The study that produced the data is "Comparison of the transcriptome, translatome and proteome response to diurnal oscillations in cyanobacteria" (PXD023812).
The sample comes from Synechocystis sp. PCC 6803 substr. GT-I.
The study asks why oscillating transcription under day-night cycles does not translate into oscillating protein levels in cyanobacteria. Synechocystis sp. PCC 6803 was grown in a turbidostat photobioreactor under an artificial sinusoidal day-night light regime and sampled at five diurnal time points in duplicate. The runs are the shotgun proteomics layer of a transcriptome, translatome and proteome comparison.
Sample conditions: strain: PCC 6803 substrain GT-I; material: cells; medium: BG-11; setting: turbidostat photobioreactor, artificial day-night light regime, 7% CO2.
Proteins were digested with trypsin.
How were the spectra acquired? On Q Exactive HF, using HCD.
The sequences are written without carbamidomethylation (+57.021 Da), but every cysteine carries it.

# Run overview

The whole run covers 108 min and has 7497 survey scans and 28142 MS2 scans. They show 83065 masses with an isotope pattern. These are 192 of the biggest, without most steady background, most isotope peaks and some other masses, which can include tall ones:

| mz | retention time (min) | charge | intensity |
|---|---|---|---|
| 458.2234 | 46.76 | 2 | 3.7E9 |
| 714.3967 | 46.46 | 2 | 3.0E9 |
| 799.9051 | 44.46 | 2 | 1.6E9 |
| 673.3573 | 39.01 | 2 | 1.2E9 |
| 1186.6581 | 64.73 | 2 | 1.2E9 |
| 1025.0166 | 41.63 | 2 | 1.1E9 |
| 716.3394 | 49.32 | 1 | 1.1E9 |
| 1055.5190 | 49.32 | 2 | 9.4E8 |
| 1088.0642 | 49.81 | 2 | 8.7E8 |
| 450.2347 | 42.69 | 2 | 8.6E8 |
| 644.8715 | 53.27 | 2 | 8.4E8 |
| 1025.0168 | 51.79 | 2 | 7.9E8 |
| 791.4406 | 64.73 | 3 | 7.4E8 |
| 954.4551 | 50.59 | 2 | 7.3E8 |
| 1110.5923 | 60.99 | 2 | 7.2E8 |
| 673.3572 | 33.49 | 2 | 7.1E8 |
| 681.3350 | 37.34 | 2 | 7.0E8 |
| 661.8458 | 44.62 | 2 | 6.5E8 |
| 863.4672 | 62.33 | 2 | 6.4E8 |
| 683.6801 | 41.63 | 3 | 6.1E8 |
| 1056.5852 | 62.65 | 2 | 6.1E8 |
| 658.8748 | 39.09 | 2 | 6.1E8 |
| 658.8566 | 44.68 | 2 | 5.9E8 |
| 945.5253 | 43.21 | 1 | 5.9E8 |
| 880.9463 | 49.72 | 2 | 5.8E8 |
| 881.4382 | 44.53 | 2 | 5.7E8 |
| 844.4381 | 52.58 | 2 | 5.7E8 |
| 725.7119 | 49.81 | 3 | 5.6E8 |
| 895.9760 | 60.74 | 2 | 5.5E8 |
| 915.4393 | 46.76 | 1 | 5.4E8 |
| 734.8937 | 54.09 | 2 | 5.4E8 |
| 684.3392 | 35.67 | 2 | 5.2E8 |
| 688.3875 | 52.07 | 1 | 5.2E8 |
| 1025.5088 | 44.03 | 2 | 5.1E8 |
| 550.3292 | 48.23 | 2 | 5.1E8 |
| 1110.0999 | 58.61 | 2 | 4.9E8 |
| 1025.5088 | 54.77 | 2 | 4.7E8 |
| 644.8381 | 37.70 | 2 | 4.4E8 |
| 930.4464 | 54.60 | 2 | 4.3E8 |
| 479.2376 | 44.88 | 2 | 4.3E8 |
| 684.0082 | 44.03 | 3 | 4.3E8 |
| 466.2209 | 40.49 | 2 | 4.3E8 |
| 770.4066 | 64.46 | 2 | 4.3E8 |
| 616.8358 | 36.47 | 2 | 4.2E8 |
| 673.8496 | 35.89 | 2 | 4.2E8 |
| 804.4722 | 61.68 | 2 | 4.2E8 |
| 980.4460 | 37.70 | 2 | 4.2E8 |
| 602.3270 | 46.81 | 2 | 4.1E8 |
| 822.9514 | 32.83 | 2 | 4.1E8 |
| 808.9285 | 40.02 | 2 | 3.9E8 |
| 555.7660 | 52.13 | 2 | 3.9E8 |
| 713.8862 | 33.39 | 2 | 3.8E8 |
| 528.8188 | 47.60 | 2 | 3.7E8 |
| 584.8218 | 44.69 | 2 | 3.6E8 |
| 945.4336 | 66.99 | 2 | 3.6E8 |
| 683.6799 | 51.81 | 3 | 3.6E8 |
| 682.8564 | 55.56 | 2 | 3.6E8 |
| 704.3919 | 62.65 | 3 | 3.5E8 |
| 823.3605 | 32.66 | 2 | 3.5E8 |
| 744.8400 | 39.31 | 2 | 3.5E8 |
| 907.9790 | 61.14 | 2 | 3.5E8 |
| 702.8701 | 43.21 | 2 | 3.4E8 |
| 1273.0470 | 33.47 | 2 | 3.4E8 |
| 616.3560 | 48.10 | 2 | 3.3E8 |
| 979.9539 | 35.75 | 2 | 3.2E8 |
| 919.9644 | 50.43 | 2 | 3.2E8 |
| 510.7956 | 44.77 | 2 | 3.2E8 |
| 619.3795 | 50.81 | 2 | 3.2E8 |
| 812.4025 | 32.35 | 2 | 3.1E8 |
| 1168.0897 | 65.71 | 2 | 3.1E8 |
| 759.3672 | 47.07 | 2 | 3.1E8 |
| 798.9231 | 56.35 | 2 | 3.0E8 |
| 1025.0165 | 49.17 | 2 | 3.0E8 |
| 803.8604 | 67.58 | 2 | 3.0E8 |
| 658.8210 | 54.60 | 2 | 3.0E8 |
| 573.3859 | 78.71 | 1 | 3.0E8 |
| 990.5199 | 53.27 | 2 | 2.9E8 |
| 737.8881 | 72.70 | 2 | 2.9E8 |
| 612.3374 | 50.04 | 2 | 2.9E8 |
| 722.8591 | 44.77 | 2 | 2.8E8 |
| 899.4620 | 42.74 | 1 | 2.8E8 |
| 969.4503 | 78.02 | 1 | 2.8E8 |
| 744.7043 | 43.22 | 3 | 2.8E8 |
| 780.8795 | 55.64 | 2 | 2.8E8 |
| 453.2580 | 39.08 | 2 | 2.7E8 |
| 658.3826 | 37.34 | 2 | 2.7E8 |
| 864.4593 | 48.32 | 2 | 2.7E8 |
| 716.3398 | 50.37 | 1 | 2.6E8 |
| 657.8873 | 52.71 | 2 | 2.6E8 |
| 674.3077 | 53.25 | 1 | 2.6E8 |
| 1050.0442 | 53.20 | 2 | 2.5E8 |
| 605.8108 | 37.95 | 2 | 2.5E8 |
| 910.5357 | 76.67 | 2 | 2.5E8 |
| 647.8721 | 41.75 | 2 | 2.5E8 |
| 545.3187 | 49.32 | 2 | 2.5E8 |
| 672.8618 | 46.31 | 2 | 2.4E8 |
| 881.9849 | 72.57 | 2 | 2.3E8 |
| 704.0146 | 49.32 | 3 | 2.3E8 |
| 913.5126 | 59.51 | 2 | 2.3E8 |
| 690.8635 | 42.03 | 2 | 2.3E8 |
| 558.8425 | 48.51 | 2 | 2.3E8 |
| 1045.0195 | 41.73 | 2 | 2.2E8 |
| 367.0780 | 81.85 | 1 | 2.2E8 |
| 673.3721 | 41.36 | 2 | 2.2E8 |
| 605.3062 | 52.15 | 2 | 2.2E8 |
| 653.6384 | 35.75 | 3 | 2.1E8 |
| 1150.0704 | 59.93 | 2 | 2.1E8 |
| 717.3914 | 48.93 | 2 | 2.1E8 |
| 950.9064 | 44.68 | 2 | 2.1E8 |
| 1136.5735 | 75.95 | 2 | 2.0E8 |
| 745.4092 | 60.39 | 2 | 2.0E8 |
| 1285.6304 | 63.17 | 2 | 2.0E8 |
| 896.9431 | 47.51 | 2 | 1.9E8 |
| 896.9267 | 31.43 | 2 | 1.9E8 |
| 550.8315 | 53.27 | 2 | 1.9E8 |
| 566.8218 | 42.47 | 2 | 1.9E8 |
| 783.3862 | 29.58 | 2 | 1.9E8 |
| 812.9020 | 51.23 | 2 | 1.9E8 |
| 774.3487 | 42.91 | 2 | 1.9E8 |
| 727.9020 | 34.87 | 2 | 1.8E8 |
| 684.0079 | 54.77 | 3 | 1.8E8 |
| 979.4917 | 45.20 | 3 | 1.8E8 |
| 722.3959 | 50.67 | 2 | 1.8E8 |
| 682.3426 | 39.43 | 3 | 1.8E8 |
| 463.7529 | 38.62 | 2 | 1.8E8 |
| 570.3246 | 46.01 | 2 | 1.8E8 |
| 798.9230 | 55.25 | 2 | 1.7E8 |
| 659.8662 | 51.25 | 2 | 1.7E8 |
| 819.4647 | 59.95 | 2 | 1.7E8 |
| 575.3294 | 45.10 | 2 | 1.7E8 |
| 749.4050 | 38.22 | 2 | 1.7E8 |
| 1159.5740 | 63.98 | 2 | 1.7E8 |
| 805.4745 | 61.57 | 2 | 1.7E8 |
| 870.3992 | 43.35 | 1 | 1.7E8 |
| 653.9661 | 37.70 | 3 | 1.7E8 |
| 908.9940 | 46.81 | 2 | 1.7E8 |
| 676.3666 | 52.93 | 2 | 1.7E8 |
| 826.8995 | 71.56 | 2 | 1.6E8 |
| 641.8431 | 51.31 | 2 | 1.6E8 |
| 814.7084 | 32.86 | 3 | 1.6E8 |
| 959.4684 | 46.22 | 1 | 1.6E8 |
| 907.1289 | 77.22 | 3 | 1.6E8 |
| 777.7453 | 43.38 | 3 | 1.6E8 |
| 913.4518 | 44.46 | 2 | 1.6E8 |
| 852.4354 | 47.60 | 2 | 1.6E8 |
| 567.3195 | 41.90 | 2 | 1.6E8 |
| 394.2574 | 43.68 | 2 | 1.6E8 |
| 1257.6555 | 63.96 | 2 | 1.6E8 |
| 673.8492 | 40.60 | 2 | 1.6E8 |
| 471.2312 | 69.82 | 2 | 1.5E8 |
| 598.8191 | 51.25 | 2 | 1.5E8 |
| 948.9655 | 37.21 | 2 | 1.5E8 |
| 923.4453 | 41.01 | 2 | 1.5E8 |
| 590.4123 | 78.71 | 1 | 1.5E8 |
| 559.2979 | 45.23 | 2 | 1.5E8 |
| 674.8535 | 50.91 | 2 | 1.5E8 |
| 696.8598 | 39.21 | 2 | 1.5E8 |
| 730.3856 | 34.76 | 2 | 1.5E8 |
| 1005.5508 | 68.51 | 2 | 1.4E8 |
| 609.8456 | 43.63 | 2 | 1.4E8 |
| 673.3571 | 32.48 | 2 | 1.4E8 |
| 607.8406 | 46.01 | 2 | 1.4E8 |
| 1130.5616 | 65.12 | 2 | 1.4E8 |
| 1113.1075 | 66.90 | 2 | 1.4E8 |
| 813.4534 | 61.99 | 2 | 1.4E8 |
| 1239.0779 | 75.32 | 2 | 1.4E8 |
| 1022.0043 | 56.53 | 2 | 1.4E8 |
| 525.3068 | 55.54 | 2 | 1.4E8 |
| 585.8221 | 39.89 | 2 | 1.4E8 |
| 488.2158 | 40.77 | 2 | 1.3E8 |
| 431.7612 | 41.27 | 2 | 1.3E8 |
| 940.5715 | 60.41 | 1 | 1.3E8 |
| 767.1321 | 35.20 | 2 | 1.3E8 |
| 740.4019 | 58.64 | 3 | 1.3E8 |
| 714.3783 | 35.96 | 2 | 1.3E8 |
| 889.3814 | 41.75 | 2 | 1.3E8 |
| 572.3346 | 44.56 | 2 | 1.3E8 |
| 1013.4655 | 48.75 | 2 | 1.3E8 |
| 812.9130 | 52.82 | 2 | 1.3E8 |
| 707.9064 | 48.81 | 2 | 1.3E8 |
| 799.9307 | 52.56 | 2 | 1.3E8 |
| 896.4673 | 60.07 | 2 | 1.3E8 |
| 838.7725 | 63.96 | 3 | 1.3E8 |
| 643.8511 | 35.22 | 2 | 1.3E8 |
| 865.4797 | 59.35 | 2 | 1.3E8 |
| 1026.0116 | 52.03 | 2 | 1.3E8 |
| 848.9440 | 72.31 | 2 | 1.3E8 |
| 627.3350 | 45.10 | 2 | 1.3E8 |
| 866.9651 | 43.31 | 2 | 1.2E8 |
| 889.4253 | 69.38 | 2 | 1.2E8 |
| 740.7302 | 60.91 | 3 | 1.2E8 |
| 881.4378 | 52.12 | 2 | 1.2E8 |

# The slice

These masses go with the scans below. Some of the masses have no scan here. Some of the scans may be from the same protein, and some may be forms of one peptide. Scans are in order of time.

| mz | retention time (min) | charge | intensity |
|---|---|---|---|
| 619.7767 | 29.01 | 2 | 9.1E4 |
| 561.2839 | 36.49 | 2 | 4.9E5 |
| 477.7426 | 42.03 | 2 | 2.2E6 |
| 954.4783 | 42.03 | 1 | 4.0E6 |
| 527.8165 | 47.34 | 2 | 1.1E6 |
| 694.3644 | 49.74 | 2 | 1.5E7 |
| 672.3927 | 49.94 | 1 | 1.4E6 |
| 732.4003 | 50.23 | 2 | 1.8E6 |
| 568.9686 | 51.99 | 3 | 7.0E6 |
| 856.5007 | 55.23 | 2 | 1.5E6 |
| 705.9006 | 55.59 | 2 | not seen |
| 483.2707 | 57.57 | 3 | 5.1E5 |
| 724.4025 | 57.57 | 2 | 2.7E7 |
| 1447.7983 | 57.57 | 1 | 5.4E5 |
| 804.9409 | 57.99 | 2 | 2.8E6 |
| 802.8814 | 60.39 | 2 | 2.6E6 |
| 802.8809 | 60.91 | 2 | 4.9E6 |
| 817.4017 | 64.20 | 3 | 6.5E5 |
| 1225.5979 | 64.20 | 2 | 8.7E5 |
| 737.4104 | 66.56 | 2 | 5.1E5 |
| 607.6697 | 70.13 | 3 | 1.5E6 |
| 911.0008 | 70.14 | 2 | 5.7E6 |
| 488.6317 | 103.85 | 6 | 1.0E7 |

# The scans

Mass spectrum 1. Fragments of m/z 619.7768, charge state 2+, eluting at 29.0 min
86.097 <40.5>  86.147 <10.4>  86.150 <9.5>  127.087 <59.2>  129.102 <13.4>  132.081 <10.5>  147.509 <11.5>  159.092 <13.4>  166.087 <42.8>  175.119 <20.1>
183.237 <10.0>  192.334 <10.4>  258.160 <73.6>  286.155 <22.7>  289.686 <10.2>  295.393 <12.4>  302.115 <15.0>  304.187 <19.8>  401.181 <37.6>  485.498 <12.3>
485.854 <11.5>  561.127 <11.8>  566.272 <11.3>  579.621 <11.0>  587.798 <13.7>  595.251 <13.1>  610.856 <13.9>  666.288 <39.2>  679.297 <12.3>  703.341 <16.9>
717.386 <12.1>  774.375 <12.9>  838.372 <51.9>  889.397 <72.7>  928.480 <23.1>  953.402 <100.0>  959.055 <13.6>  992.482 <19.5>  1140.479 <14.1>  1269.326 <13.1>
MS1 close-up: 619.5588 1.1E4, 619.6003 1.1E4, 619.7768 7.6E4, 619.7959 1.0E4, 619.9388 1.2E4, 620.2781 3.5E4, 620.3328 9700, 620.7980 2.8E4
Likeliest peptide: VWDATAAM(ox)SDR (confident, 99%)
Source protein: Sll0513 protein (sll0513, Q55474)
Annotated peaks:
86.097 <40.5>[?]  86.147 <10.4>[?]  86.150 <9.5>[?]  127.087 <59.2>[?]  129.102 <13.4>[?]  132.081 <10.5>[?]  147.509 <11.5>[?]  159.092 <13.4>[imm(W)]  166.087 <42.8>[?]  175.119 <20.1>[y1]
183.237 <10.0>[?]  192.334 <10.4>[?]  258.160 <73.6>[a2]  286.155 <22.7>[b2]  289.686 <10.2>[?]  295.393 <12.4>[?]  302.115 <15.0>[?]  304.187 <19.8>[?]  401.181 <37.6>[b3]  485.498 <12.3>[?]
485.854 <11.5>[?]  561.127 <11.8>[?]  566.272 <11.3>[?]  579.621 <11.0>[?]  587.798 <13.7>[?]  595.251 <13.1>[y5]  610.856 <13.9>[?]  666.288 <39.2>[y6]  679.297 <12.3>[?]  703.341 <16.9>[y7-CH4SO]
717.386 <12.1>[?]  774.375 <12.9>[y8-CH4SO]  838.372 <51.9>[y8]  889.397 <72.7>[y9-CH4SO]  928.480 <23.1>[?]  953.402 <100.0>[y9]  959.055 <13.6>[?]  992.482 <19.5>[?]  1140.479 <14.1>[?]  1269.326 <13.1>[?]

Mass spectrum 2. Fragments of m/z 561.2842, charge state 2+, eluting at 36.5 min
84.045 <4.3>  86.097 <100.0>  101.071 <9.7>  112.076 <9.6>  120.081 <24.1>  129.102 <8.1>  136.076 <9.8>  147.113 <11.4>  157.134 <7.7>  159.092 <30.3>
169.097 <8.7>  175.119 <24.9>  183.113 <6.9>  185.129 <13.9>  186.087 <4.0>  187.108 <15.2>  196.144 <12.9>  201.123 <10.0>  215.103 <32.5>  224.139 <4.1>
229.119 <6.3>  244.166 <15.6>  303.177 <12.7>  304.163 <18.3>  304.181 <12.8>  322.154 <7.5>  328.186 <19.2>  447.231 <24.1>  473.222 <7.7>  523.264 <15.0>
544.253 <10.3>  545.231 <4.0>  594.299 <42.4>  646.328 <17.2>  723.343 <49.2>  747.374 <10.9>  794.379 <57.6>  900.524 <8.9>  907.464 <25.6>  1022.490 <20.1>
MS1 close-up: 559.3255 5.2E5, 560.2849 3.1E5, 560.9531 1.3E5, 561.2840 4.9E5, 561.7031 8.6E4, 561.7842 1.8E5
Likeliest peptide: VDLAEANFSR (confident, 99%)
Source protein: Sll1446 protein (sll1446, P74206)
Annotated peaks:
84.045 <4.3>[imm(E-H2O)]  86.097 <100.0>[imm(L/I)]  101.071 <9.7>[?]  112.076 <9.6>[?]  120.081 <24.1>[imm(F)]  129.102 <8.1>[?]  136.076 <9.8>[?]  147.113 <11.4>[?]  157.134 <7.7>[int LA-CO]  159.092 <30.3>[?]
169.097 <8.7>[?]  175.119 <24.9>[y1]  183.113 <6.9>[?]  185.129 <13.9>[int LA]  186.087 <4.0>[int AN]  187.108 <15.2>[a2]  196.144 <12.9>[?]  201.123 <10.0>[int DL-CO]  215.103 <32.5>[b2]  224.139 <4.1>[?]
229.119 <6.3>[int DL]  244.166 <15.6>[?]  303.177 <12.7>[?]  304.163 <18.3>[?]  304.181 <12.8>[?]  322.154 <7.5>[?]  328.186 <19.2>[b3]  447.231 <24.1>[?]  473.222 <7.7>[?]  523.264 <15.0>[y4]
544.253 <10.3>[?]  545.231 <4.0>[?]  594.299 <42.4>[y5]  646.328 <17.2>[?]  723.343 <49.2>[y6]  747.374 <10.9>[?]  794.379 <57.6>[y7]  900.524 <8.9>[?]  907.464 <25.6>[y8]  1022.490 <20.1>[y9]

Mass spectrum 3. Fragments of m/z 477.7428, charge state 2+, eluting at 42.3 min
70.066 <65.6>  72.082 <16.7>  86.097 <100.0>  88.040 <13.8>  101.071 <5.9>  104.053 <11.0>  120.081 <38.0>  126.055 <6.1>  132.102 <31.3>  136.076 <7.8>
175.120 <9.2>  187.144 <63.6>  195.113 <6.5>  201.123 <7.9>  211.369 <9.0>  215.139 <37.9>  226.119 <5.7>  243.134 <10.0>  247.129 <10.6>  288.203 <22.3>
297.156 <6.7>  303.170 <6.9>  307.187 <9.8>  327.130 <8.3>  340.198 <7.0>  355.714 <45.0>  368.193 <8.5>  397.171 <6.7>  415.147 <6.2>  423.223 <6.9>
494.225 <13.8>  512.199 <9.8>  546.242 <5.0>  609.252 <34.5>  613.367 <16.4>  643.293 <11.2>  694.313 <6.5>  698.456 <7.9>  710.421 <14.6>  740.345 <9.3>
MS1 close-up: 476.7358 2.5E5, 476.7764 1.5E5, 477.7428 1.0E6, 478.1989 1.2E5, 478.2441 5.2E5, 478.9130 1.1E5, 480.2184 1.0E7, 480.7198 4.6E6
Likeliest peptide: TLPPPSDDL (confident, 99%)
Source protein: Sll0837 protein (sll0837, P73762)
Annotated peaks:
70.066 <65.6>[imm(P)]  72.082 <16.7>[?]  86.097 <100.0>[imm(L/I)]  88.040 <13.8>[imm(D)]  101.071 <5.9>[?]  104.053 <11.0>[?]  120.081 <38.0>[?]  126.055 <6.1>[?]  132.102 <31.3>[y1]  136.076 <7.8>[?]
175.120 <9.2>[?]  187.144 <63.6>[a2]  195.113 <6.5>[int PP]  201.123 <7.9>[?]  211.369 <9.0>[?]  215.139 <37.9>[b2]  226.119 <5.7>[?]  243.134 <10.0>[?]  247.129 <10.6>[y2]  288.203 <22.3>[?]
297.156 <6.7>[?]  303.170 <6.9>[?]  307.187 <9.8>[?]  327.130 <8.3>[?]  340.198 <7.0>[?]  355.714 <45.0>[?]  368.193 <8.5>[?]  397.171 <6.7>[int PPSD]  415.147 <6.2>[int PSDD]  423.223 <6.9>[?]
494.225 <13.8>[int PPPSD]  512.199 <9.8>[int PPSDD]  546.242 <5.0>[y5]  609.252 <34.5>[int PPPSDD]  613.367 <16.4>[?]  643.293 <11.2>[y6]  694.313 <6.5>[?]  698.456 <7.9>[?]  710.421 <14.6>[?]  740.345 <9.3>[y7]

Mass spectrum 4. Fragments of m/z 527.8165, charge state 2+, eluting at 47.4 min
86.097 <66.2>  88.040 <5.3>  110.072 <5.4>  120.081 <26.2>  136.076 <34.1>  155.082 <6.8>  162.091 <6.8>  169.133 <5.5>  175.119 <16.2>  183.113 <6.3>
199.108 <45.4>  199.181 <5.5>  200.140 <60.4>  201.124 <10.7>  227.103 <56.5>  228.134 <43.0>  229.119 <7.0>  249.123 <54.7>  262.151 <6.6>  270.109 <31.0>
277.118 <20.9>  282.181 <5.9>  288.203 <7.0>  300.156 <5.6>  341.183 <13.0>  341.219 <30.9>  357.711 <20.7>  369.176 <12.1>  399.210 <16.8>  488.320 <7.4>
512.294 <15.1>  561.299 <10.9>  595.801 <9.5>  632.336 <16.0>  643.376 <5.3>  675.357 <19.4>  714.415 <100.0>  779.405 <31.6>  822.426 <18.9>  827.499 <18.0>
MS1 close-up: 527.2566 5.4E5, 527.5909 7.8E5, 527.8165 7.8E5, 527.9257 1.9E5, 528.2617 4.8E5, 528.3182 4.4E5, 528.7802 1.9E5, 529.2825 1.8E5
Likeliest peptide: NLLPEVTLR (confident, 99%)
Source protein: Sll0513 protein (sll0513, Q55474)
Annotated peaks:
86.097 <66.2>[imm(L/I)]  88.040 <5.3>[?]  110.072 <5.4>[?]  120.081 <26.2>[?]  136.076 <34.1>[?]  155.082 <6.8>[?]  162.091 <6.8>[?]  169.133 <5.5>[?]  175.119 <16.2>[y1]  183.113 <6.3>[int VT-H2O]
199.108 <45.4>[int PE-CO]  199.181 <5.5>[?]  200.140 <60.4>[a2]  201.124 <10.7>[int VT]  227.103 <56.5>[int PE]  228.134 <43.0>[b2]  229.119 <7.0>[int EV]  249.123 <54.7>[?]  262.151 <6.6>[?]  270.109 <31.0>[?]
277.118 <20.9>[?]  282.181 <5.9>[?]  288.203 <7.0>[y2]  300.156 <5.6>[?]  341.183 <13.0>[?]  341.219 <30.9>[b3]  357.711 <20.7>[y6++]  369.176 <12.1>[?]  399.210 <16.8>[?]  488.320 <7.4>[y4]
512.294 <15.1>[?]  561.299 <10.9>[?]  595.801 <9.5>[?]  632.336 <16.0>[?]  643.376 <5.3>[?]  675.357 <19.4>[?]  714.415 <100.0>[y6]  779.405 <31.6>[?]  822.426 <18.9>[?]  827.499 <18.0>[y7]

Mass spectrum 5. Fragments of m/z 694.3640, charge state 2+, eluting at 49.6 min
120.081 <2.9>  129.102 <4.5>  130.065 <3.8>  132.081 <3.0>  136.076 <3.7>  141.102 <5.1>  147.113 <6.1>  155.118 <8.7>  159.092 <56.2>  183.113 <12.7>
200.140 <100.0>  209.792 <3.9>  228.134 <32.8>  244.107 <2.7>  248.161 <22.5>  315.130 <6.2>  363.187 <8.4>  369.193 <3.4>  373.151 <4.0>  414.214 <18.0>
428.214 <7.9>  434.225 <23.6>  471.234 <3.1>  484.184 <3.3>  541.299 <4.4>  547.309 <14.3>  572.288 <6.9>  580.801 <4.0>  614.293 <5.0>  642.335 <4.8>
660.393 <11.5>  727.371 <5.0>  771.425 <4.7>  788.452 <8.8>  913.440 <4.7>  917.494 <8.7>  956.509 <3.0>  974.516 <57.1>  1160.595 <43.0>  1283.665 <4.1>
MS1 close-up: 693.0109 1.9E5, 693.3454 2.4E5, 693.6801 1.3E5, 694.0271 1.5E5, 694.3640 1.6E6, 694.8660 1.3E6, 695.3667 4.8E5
Likeliest peptide: NLWGEQLIADTK (confident, 99%)
Source protein: Sll0837 protein (sll0837, P73762)
Annotated peaks:
120.081 <2.9>[?]  129.102 <4.5>[y1-H2O]  130.065 <3.8>[?]  132.081 <3.0>[?]  136.076 <3.7>[?]  141.102 <5.1>[?]  147.113 <6.1>[y1]  155.118 <8.7>[?]  159.092 <56.2>[imm(W)]  183.113 <12.7>[?]
200.140 <100.0>[a2]  209.792 <3.9>[?]  228.134 <32.8>[b2]  244.107 <2.7>[int WG]  248.161 <22.5>[y2]  315.130 <6.2>[int GEQ]  363.187 <8.4>[y3]  369.193 <3.4>[?]  373.151 <4.0>[int WGE]  414.214 <18.0>[b3]
428.214 <7.9>[int GEQL]  434.225 <23.6>[y4]  471.234 <3.1>[b4]  484.184 <3.3>[?]  541.299 <4.4>[?]  547.309 <14.3>[y5]  572.288 <6.9>[y10-NH3++]  580.801 <4.0>[y10++]  614.293 <5.0>[?]  642.335 <4.8>[?]
660.393 <11.5>[y6]  727.371 <5.0>[?]  771.425 <4.7>[y7-NH3]  788.452 <8.8>[y7]  913.440 <4.7>[?]  917.494 <8.7>[y8]  956.509 <3.0>[y9-H2O]  974.516 <57.1>[y9]  1160.595 <43.0>[y10]  1283.665 <4.1>[?]

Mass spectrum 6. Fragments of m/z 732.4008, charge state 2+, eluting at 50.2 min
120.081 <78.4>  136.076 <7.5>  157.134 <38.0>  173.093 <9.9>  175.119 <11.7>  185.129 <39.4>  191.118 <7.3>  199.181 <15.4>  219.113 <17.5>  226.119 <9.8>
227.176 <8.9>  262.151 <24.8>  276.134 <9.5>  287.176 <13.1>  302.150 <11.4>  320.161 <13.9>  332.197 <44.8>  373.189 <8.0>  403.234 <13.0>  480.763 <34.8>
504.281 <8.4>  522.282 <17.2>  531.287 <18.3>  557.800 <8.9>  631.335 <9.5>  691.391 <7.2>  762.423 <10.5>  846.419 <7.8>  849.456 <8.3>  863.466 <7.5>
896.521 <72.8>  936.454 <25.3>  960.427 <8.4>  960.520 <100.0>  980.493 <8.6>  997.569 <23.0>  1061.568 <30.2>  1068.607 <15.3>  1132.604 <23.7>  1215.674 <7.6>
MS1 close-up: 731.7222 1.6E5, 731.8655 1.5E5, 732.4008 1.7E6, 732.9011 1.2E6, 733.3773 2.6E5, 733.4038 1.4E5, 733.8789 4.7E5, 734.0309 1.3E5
Likeliest peptide: ALFATPTM(ox)VEVLR (confident, 99%)
Source protein: Sll0837 protein (sll0837, P73762)
Annotated peaks:
120.081 <78.4>[imm(F)]  136.076 <7.5>[?]  157.134 <38.0>[a2]  173.093 <9.9>[int AT]  175.119 <11.7>[y1]  185.129 <39.4>[b2]  191.118 <7.3>[int FA-CO]  199.181 <15.4>[?]  219.113 <17.5>[int FA]  226.119 <9.8>[?]
227.176 <8.9>[?]  262.151 <24.8>[?]  276.134 <9.5>[?]  287.176 <13.1>[?]  302.150 <11.4>[int FAT-H2O]  320.161 <13.9>[int FAT]  332.197 <44.8>[b3]  373.189 <8.0>[?]  403.234 <13.0>[b4]  480.763 <34.8>[y8++]
504.281 <8.4>[b5]  522.282 <17.2>[y9-H2O++]  531.287 <18.3>[y9++]  557.800 <8.9>[y10-H2O++]  631.335 <9.5>[y11-H2O++]  691.391 <7.2>[?]  762.423 <10.5>[y6]  846.419 <7.8>[?]  849.456 <8.3>[?]  863.466 <7.5>[y7]
896.521 <72.8>[y8-CH4SO]  936.454 <25.3>[?]  960.427 <8.4>[?]  960.520 <100.0>[y8]  980.493 <8.6>[?]  997.569 <23.0>[y9-CH4SO]  1061.568 <30.2>[y9]  1068.607 <15.3>[y10-CH4SO]  1132.604 <23.7>[y10]  1215.674 <7.6>[y11-CH4SO]

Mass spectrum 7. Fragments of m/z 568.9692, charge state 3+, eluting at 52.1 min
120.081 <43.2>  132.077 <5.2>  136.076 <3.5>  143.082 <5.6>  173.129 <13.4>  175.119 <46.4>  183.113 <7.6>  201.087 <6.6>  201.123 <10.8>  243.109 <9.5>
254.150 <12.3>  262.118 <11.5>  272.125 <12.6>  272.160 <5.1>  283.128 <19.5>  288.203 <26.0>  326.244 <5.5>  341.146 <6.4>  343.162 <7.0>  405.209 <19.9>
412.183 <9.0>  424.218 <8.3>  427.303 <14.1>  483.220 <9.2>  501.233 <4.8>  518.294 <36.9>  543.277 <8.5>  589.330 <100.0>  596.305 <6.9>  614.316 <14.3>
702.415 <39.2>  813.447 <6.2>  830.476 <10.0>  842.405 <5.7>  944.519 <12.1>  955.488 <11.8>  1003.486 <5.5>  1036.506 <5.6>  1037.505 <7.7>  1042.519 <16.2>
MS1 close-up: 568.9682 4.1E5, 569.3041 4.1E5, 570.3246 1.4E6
Likeliest peptide: LSAAEAAFNQLALTER (confident, 99%)
Source protein: Protein FLAP1 homolog A (flpA, P74433)
Annotated peaks:
120.081 <43.2>[imm(F)]  132.077 <5.2>[?]  136.076 <3.5>[?]  143.082 <5.6>[int AA]  173.129 <13.4>[a2]  175.119 <46.4>[y1]  183.113 <7.6>[b2-H2O]  201.087 <6.6>[int AE]  201.123 <10.8>[b2]  243.109 <9.5>[int NQ]
254.150 <12.3>[b3-H2O]  262.118 <11.5>[int FN]  272.125 <12.6>[int AAE]  272.160 <5.1>[b3]  283.128 <19.5>[?]  288.203 <26.0>[?]  326.244 <5.5>[?]  341.146 <6.4>[?]  343.162 <7.0>[int AAEA]  405.209 <19.9>[y3]
412.183 <9.0>[?]  424.218 <8.3>[?]  427.303 <14.1>[?]  483.220 <9.2>[?]  501.233 <4.8>[?]  518.294 <36.9>[y4]  543.277 <8.5>[b6]  589.330 <100.0>[y5]  596.305 <6.9>[b7-H2O]  614.316 <14.3>[b7]
702.415 <39.2>[y6]  813.447 <6.2>[y7-NH3]  830.476 <10.0>[y7]  842.405 <5.7>[?]  944.519 <12.1>[y8]  955.488 <11.8>[?]  1003.486 <5.5>[b10]  1036.506 <5.6>[?]  1037.505 <7.7>[?]  1042.519 <16.2>[?]

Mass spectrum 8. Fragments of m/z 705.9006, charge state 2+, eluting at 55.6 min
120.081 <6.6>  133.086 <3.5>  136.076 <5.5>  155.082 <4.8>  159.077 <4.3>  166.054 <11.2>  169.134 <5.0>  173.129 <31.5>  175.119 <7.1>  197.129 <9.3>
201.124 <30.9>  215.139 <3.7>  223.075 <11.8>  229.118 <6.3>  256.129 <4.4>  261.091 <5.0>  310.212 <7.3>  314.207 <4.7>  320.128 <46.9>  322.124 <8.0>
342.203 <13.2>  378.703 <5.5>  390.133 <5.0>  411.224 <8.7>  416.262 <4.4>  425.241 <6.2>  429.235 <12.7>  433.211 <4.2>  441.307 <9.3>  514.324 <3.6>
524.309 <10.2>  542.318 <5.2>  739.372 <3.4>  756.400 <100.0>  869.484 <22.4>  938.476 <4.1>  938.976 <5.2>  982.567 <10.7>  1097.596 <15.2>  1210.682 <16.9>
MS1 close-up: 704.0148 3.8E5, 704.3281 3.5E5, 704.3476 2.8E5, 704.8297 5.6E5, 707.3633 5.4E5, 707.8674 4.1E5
Likeliest peptide: TVLDLLPQDLQR (confident, 99%)
Source protein: Uncharacterized RNA pseudouridine synthase slr0361 (slr0361, Q55578)
Annotated peaks:
120.081 <6.6>[?]  133.086 <3.5>[?]  136.076 <5.5>[?]  155.082 <4.8>[?]  159.077 <4.3>[?]  166.054 <11.2>[?]  169.134 <5.0>[?]  173.129 <31.5>[a2]  175.119 <7.1>[y1]  197.129 <9.3>[?]
201.124 <30.9>[b2]  215.139 <3.7>[?]  223.075 <11.8>[?]  229.118 <6.3>[int LD]  256.129 <4.4>[?]  261.091 <5.0>[?]  310.212 <7.3>[?]  314.207 <4.7>[b3]  320.128 <46.9>[?]  322.124 <8.0>[?]
342.203 <13.2>[int LDL]  378.703 <5.5>[y6++]  390.133 <5.0>[?]  411.224 <8.7>[b4-H2O]  416.262 <4.4>[y3]  425.241 <6.2>[?]  429.235 <12.7>[b4]  433.211 <4.2>[?]  441.307 <9.3>[?]  514.324 <3.6>[a5]
524.309 <10.2>[b5-H2O]  542.318 <5.2>[b5]  739.372 <3.4>[y6-NH3]  756.400 <100.0>[y6]  869.484 <22.4>[y7]  938.476 <4.1>[?]  938.976 <5.2>[?]  982.567 <10.7>[y8]  1097.596 <15.2>[y9]  1210.682 <16.9>[y10]

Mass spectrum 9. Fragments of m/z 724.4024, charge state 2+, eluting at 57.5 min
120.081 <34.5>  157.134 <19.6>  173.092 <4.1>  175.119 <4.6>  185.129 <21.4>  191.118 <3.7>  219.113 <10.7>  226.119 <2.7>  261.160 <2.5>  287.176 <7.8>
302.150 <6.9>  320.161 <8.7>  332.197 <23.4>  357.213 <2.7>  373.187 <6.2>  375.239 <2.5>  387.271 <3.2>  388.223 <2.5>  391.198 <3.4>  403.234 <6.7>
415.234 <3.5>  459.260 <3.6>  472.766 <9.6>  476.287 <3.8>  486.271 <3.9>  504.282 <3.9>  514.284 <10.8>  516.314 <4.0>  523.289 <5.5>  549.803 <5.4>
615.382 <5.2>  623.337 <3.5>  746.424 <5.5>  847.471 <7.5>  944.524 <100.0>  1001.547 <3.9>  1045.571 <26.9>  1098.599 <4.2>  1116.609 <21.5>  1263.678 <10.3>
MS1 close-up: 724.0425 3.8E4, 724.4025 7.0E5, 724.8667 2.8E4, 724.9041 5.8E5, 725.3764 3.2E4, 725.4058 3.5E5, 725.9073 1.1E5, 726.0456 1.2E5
Against scan 6, this peptide measures about 16.00 Da lighter. Shared peaks include that scan's b2, b3, b4, b5 and y1. Shifted by that mass, divided by the ion's charge: that scan's y6 to 746.424, y7 to 847.471, y8 to 944.524, y8++ to 472.766, y9 to 1045.571.
Likeliest peptide: ALFATPTMVEVLR (confident, 99%)
Source protein: Sll0837 protein (sll0837, P73762)
Annotated peaks:
120.081 <34.5>[imm(F)]  157.134 <19.6>[a2]  173.092 <4.1>[int AT]  175.119 <4.6>[y1]  185.129 <21.4>[b2]  191.118 <3.7>[int FA-CO]  219.113 <10.7>[int FA]  226.119 <2.7>[?]  261.160 <2.5>[int LF]  287.176 <7.8>[?]
302.150 <6.9>[int FAT-H2O]  320.161 <8.7>[int FAT]  332.197 <23.4>[b3]  357.213 <2.7>[?]  373.187 <6.2>[?]  375.239 <2.5>[a4]  387.271 <3.2>[y3]  388.223 <2.5>[?]  391.198 <3.4>[?]  403.234 <6.7>[b4]
415.234 <3.5>[y7-H2O++]  459.260 <3.6>[?]  472.766 <9.6>[y8++]  476.287 <3.8>[a5]  486.271 <3.9>[b5-H2O]  504.282 <3.9>[b5]  514.284 <10.8>[y9-H2O++]  516.314 <4.0>[y4]  523.289 <5.5>[y9++]  549.803 <5.4>[y10-H2O++]
615.382 <5.2>[y5]  623.337 <3.5>[y11-H2O++]  746.424 <5.5>[y6]  847.471 <7.5>[y7]  944.524 <100.0>[y8]  1001.547 <3.9>[?]  1045.571 <26.9>[y9]  1098.599 <4.2>[y10-H2O]  1116.609 <21.5>[y10]  1263.678 <10.3>[y11]

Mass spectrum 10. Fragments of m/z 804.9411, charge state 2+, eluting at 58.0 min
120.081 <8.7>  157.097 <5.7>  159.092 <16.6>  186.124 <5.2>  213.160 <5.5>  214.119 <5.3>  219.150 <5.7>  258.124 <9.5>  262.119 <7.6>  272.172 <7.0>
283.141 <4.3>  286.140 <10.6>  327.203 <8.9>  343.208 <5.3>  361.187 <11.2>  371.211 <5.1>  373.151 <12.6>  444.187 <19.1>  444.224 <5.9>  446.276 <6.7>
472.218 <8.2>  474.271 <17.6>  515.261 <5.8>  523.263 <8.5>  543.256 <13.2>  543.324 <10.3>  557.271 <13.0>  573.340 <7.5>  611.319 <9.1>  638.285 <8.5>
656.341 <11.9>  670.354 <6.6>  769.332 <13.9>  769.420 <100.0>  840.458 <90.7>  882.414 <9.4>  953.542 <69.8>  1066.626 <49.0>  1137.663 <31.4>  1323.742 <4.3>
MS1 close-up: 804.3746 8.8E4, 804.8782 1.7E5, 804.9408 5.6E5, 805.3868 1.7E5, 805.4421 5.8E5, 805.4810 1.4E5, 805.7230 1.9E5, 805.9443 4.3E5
Likeliest peptide: VGEWALLAPESIAPR (confident, 99%)
Source protein: Sll0513 protein (sll0513, Q55474)
Annotated peaks:
120.081 <8.7>[?]  157.097 <5.7>[b2]  159.092 <16.6>[imm(W)]  186.124 <5.2>[?]  213.160 <5.5>[?]  214.119 <5.3>[?]  219.150 <5.7>[?]  258.124 <9.5>[int WA]  262.119 <7.6>[?]  272.172 <7.0>[y2]
283.141 <4.3>[?]  286.140 <10.6>[b3]  327.203 <8.9>[?]  343.208 <5.3>[y3]  361.187 <11.2>[?]  371.211 <5.1>[int WAL]  373.151 <12.6>[int GEW]  444.187 <19.1>[int GEWA]  444.224 <5.9>[a4]  446.276 <6.7>[?]
472.218 <8.2>[b4]  474.271 <17.6>[?]  515.261 <5.8>[a5]  523.263 <8.5>[?]  543.256 <13.2>[b5]  543.324 <10.3>[y5]  557.271 <13.0>[?]  573.340 <7.5>[?]  611.319 <9.1>[?]  638.285 <8.5>[?]
656.341 <11.9>[b6]  670.354 <6.6>[?]  769.332 <13.9>[?]  769.420 <100.0>[b7]  840.458 <90.7>[b8]  882.414 <9.4>[?]  953.542 <69.8>[y9]  1066.626 <49.0>[y10]  1137.663 <31.4>[y11]  1323.742 <4.3>[y12]

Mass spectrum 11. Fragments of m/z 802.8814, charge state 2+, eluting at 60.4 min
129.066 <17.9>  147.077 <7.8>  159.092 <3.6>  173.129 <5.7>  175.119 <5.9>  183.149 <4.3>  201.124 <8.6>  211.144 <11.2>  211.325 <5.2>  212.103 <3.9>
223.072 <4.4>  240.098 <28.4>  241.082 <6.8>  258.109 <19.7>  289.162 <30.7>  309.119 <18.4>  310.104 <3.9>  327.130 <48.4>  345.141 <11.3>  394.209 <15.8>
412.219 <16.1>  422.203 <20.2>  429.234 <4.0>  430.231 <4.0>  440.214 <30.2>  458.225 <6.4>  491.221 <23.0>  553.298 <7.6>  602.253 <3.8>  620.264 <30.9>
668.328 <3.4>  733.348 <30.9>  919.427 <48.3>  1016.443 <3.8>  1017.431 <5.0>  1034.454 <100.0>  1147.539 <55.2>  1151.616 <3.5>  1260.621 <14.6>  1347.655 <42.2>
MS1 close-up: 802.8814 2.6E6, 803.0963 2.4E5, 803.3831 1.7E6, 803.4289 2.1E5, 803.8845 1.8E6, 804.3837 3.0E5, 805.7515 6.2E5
Likeliest peptide: EQSLIDWLESN(deam)NR (fairly confident, 95%)
Source protein: Ssl0242 protein (ssl0242, P74470)
Annotated peaks:
129.066 <17.9>[?]  147.077 <7.8>[?]  159.092 <3.6>[imm(W)]  173.129 <5.7>[int SL-CO]  175.119 <5.9>[y1]  183.149 <4.3>[?]  201.124 <8.6>[int SL]  211.144 <11.2>[?]  211.325 <5.2>[?]  212.103 <3.9>[?]
223.072 <4.4>[?]  240.098 <28.4>[b2-H2O]  241.082 <6.8>[b2-NH3]  258.109 <19.7>[b2]  289.162 <30.7>[y2]  309.119 <18.4>[?]  310.104 <3.9>[?]  327.130 <48.4>[b3-H2O]  345.141 <11.3>[b3]  394.209 <15.8>[?]
412.219 <16.1>[?]  422.203 <20.2>[?]  429.234 <4.0>[int SLID]  430.231 <4.0>[a4]  440.214 <30.2>[b4-H2O]  458.225 <6.4>[b4]  491.221 <23.0>[y4]  553.298 <7.6>[b5-H2O]  602.253 <3.8>[y5-H2O]  620.264 <30.9>[y5]
668.328 <3.4>[b6-H2O]  733.348 <30.9>[y6]  919.427 <48.3>[y7]  1016.443 <3.8>[y8-H2O]  1017.431 <5.0>[y8-NH3]  1034.454 <100.0>[y8]  1147.539 <55.2>[y9]  1151.616 <3.5>[?]  1260.621 <14.6>[y10]  1347.655 <42.2>[y11]

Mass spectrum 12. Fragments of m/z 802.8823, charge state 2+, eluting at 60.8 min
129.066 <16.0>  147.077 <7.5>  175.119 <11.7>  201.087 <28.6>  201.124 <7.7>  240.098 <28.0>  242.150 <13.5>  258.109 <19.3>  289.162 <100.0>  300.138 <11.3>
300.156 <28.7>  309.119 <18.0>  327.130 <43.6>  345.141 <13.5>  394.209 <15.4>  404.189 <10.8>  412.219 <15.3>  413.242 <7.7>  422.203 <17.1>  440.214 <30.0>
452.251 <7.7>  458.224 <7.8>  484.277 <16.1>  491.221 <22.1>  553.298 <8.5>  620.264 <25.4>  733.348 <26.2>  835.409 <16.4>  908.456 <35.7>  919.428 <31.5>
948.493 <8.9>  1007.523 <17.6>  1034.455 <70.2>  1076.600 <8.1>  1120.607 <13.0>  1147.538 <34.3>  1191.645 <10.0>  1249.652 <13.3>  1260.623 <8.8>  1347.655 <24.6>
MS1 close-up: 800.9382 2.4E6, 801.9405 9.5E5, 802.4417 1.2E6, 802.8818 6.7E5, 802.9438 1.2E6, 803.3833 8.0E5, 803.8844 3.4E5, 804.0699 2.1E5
The same precursor as scan 11 and at about the same time. Recurring here: scan 11's y4, y5, y6, y7, y8, y9, y10 and y11.
Likeliest peptide: EQSLIDWLESN(deam)NR (confident, 98%)
Source protein: Ssl0242 protein (ssl0242, P74470)
Annotated peaks:
129.066 <16.0>[?]  147.077 <7.5>[?]  175.119 <11.7>[y1]  201.087 <28.6>[?]  201.124 <7.7>[int SL]  240.098 <28.0>[b2-H2O]  242.150 <13.5>[?]  258.109 <19.3>[b2]  289.162 <100.0>[y2]  300.138 <11.3>[?]
300.156 <28.7>[?]  309.119 <18.0>[?]  327.130 <43.6>[b3-H2O]  345.141 <13.5>[b3]  394.209 <15.4>[?]  404.189 <10.8>[y3]  412.219 <15.3>[?]  413.242 <7.7>[?]  422.203 <17.1>[?]  440.214 <30.0>[b4-H2O]
452.251 <7.7>[?]  458.224 <7.8>[b4]  484.277 <16.1>[?]  491.221 <22.1>[y4]  553.298 <8.5>[b5-H2O]  620.264 <25.4>[y5]  733.348 <26.2>[y6]  835.409 <16.4>[?]  908.456 <35.7>[?]  919.428 <31.5>[y7]
948.493 <8.9>[?]  1007.523 <17.6>[?]  1034.455 <70.2>[y8]  1076.600 <8.1>[?]  1120.607 <13.0>[?]  1147.538 <34.3>[y9]  1191.645 <10.0>[?]  1249.652 <13.3>[?]  1260.623 <8.8>[y10]  1347.655 <24.6>[y11]

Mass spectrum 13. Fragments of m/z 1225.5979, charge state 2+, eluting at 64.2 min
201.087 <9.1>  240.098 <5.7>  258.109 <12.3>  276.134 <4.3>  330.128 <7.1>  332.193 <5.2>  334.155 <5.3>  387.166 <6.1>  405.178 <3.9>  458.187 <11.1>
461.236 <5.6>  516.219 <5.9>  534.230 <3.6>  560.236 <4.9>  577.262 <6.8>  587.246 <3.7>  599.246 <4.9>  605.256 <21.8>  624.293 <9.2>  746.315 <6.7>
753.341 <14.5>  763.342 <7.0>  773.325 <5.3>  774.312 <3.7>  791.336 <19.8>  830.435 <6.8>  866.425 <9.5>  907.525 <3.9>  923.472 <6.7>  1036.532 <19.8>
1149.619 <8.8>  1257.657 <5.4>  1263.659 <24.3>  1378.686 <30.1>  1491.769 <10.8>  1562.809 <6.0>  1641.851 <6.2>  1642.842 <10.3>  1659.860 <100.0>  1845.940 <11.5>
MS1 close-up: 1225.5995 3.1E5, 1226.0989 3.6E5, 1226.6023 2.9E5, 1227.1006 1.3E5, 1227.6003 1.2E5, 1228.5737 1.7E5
Likeliest peptide: AEEQFWPALN(deam)NIGLIEYEQGK (fairly confident, 95%)
Source protein: Sll0837 protein (sll0837, P73762)
Annotated peaks:
201.087 <9.1>[b2]  240.098 <5.7>[int EQ-H2O]  258.109 <12.3>[int EQ]  276.134 <4.3>[int QF]  330.128 <7.1>[b3]  332.193 <5.2>[y3]  334.155 <5.3>[int FW]  387.166 <6.1>[int EQF-H2O]  405.178 <3.9>[int EQF]  458.187 <11.1>[b4]
461.236 <5.6>[y4]  516.219 <5.9>[?]  534.230 <3.6>[?]  560.236 <4.9>[?]  577.262 <6.8>[a5]  587.246 <3.7>[b5-H2O]  599.246 <4.9>[?]  605.256 <21.8>[b5]  624.293 <9.2>[y5]  746.315 <6.7>[?]
753.341 <14.5>[y6]  763.342 <7.0>[a6]  773.325 <5.3>[b6-H2O]  774.312 <3.7>[b6-NH3]  791.336 <19.8>[b6]  830.435 <6.8>[y15++]  866.425 <9.5>[y7]  907.525 <3.9>[?]  923.472 <6.7>[y16++]  1036.532 <19.8>[y9]
1149.619 <8.8>[y10]  1257.657 <5.4>[?]  1263.659 <24.3>[y11]  1378.686 <30.1>[y12]  1491.769 <10.8>[y13]  1562.809 <6.0>[y14]  1641.851 <6.2>[y15-H2O]  1642.842 <10.3>[y15-NH3]  1659.860 <100.0>[y15]  1845.940 <11.5>[y16]

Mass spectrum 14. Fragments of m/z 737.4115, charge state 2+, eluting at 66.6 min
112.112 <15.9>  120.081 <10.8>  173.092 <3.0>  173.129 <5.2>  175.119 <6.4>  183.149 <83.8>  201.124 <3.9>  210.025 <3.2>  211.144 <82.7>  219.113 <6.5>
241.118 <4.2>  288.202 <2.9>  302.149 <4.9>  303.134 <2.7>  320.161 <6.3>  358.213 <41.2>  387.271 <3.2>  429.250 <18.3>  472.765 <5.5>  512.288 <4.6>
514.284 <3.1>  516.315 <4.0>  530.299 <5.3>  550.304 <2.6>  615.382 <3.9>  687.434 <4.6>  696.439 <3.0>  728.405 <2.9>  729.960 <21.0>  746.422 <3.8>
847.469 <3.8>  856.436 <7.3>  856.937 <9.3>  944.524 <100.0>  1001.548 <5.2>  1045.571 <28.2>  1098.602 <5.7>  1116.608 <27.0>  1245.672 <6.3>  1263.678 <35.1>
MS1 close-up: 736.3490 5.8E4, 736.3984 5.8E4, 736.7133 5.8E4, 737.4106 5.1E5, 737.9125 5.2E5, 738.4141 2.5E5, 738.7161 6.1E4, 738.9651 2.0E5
Compared with scan 9, this peptide measures about 26.02 Da heavier. Recurring here: that scan's y5, y6, y7, y8, y8++, y9, y10 and y11. Moved by the same mass: scan 9's b2 to 211.144, b3 to 358.213, b4 to 429.250, b5 to 530.299.
Likeliest peptide: (+26)-ALFATPTMVEVLR (fairly confident, 85%) / another sequence or form (doubtful, 15%)
Source protein: Sll0837 protein (sll0837, P73762)
Annotated peaks:
112.112 <15.9>[?]  120.081 <10.8>[imm(F)]  173.092 <3.0>[int AT]  173.129 <5.2>[?]  175.119 <6.4>[y1]  183.149 <83.8>[a2]  201.124 <3.9>[?]  210.025 <3.2>[?]  211.144 <82.7>[b2]  219.113 <6.5>[int FA]
241.118 <4.2>[?]  288.202 <2.9>[y2]  302.149 <4.9>[int FAT-H2O]  303.134 <2.7>[?]  320.161 <6.3>[int FAT]  358.213 <41.2>[b3]  387.271 <3.2>[y3]  429.250 <18.3>[b4]  472.765 <5.5>[y8++]  512.288 <4.6>[b5-H2O]
514.284 <3.1>[y9-H2O++]  516.315 <4.0>[y4]  530.299 <5.3>[b5]  550.304 <2.6>[?]  615.382 <3.9>[y5]  687.434 <4.6>[?]  696.439 <3.0>[?]  728.405 <2.9>[?]  729.960 <21.0>[?]  746.422 <3.8>[y6]
847.469 <3.8>[y7]  856.436 <7.3>[?]  856.937 <9.3>[?]  944.524 <100.0>[y8]  1001.548 <5.2>[?]  1045.571 <28.2>[y9]  1098.602 <5.7>[y10-H2O]  1116.608 <27.0>[y10]  1245.672 <6.3>[y11-H2O]  1263.678 <35.1>[y11]

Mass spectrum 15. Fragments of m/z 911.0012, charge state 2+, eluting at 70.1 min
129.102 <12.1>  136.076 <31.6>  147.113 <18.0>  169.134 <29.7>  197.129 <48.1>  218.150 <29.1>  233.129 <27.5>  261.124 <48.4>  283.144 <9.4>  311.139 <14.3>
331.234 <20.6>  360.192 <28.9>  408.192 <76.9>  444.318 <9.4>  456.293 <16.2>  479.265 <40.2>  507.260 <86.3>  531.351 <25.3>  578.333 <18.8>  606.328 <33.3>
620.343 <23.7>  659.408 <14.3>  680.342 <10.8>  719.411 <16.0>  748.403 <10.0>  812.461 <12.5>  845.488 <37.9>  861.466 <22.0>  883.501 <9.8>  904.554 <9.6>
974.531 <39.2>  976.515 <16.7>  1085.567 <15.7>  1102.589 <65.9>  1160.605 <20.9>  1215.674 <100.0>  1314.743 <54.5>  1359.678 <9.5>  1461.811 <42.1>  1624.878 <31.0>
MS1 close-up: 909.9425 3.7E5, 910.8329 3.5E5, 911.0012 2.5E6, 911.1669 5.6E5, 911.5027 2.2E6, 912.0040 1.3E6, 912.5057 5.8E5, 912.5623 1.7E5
Likeliest peptide: VPYFVLQEWQSLLAK (confident, 99%)
Source protein: Slr1260 protein (slr1260, P73800)
Annotated peaks:
129.102 <12.1>[y1-H2O]  136.076 <31.6>[imm(Y)]  147.113 <18.0>[y1]  169.134 <29.7>[a2]  197.129 <48.1>[b2]  218.150 <29.1>[y2]  233.129 <27.5>[int PY-CO]  261.124 <48.4>[int PY]  283.144 <9.4>[int YF-CO]  311.139 <14.3>[int YF]
331.234 <20.6>[y3]  360.192 <28.9>[b3]  408.192 <76.9>[int PYF]  444.318 <9.4>[y4]  456.293 <16.2>[?]  479.265 <40.2>[a4]  507.260 <86.3>[b4]  531.351 <25.3>[y5]  578.333 <18.8>[a5]  606.328 <33.3>[b5]
620.343 <23.7>[int PYFVL]  659.408 <14.3>[y6]  680.342 <10.8>[?]  719.411 <16.0>[b6]  748.403 <10.0>[int PYFVLQ]  812.461 <12.5>[?]  845.488 <37.9>[y7]  861.466 <22.0>[y14++]  883.501 <9.8>[?]  904.554 <9.6>[?]
974.531 <39.2>[y8]  976.515 <16.7>[b8]  1085.567 <15.7>[y9-NH3]  1102.589 <65.9>[y9]  1160.605 <20.9>[?]  1215.674 <100.0>[y10]  1314.743 <54.5>[y11]  1359.678 <9.5>[b11-H2O]  1461.811 <42.1>[y12]  1624.878 <31.0>[y13]

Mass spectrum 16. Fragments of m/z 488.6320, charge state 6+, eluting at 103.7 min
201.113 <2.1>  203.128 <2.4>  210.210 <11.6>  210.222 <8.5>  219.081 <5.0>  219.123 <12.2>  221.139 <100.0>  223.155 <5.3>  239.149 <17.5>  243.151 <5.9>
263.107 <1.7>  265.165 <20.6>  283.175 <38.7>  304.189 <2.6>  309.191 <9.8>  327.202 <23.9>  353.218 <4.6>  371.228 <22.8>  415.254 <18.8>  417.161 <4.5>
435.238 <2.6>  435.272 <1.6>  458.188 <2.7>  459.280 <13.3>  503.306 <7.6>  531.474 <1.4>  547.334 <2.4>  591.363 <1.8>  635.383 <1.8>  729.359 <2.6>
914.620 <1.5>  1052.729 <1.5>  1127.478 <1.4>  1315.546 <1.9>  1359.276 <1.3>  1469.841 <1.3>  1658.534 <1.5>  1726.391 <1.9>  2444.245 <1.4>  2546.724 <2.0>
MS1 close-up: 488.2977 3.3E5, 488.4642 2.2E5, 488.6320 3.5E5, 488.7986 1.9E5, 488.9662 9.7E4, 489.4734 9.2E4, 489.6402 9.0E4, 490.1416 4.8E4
Likeliest peptide: no reliable match

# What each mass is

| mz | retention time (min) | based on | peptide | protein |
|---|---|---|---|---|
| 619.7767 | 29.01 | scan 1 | VWDATAAM(ox)SDR | Sll0513 protein (Q55474) |
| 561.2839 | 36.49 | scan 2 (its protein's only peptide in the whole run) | VDLAEANFSR | Sll1446 protein (P74206) (rests on one peptide) |
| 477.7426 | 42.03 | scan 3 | TLPPPSDDL | Sll0837 protein (P73762) |
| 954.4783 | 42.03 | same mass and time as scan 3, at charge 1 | TLPPPSDDL | Sll0837 protein (P73762) |
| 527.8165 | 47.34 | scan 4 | NLLPEVTLR | Sll0513 protein (Q55474) |
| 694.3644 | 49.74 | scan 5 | NLWGEQLIADTK | Sll0837 protein (P73762) |
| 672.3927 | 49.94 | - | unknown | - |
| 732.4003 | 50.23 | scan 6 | ALFATPTM(ox)VEVLR | Sll0837 protein (P73762) |
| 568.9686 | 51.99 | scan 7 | LSAAEAAFNQLALTER | flpA |
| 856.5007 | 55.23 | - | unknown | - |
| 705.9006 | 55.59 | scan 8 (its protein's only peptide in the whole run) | TVLDLLPQDLQR | slr0361 (rests on one peptide) |
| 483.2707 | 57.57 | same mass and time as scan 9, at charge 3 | ALFATPTMVEVLR | Sll0837 protein (P73762) |
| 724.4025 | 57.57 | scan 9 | ALFATPTMVEVLR | Sll0837 protein (P73762) |
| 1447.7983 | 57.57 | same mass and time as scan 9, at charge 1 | ALFATPTMVEVLR | Sll0837 protein (P73762) |
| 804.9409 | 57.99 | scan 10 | VGEWALLAPESIAPR | Sll0513 protein (Q55474) |
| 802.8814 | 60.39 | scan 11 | EQSLIDWLESN(deam)NR | Ssl0242 protein (P74470) |
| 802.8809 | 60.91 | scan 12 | EQSLIDWLESN(deam)NR | Ssl0242 protein (P74470) |
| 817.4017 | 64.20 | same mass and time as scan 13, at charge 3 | AEEQFWPALN(deam)NIGLIEYEQGK | Sll0837 protein (P73762) |
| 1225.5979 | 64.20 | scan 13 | AEEQFWPALN(deam)NIGLIEYEQGK | Sll0837 protein (P73762) |
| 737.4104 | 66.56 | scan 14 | (+26)-ALFATPTMVEVLR | Sll0837 protein (P73762) |
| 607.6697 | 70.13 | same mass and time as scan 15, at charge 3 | VPYFVLQEWQSLLAK | Slr1260 protein (P73800) |
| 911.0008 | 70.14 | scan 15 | VPYFVLQEWQSLLAK | Slr1260 protein (P73800) |
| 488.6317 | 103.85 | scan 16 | unknown | - |

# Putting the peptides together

- Scans 1, 4 and 10: 3 peptides of Sll0513 protein (sll0513, Q55474). These scans cover residues 95-129 of its 277 residues.
- Scans 3, 5, 6, 9, 13 and 14: 4 peptides of Sll0837 protein (sll0837, P73762). These scans cover residues 180-200 and 261-294 of its 294 residues.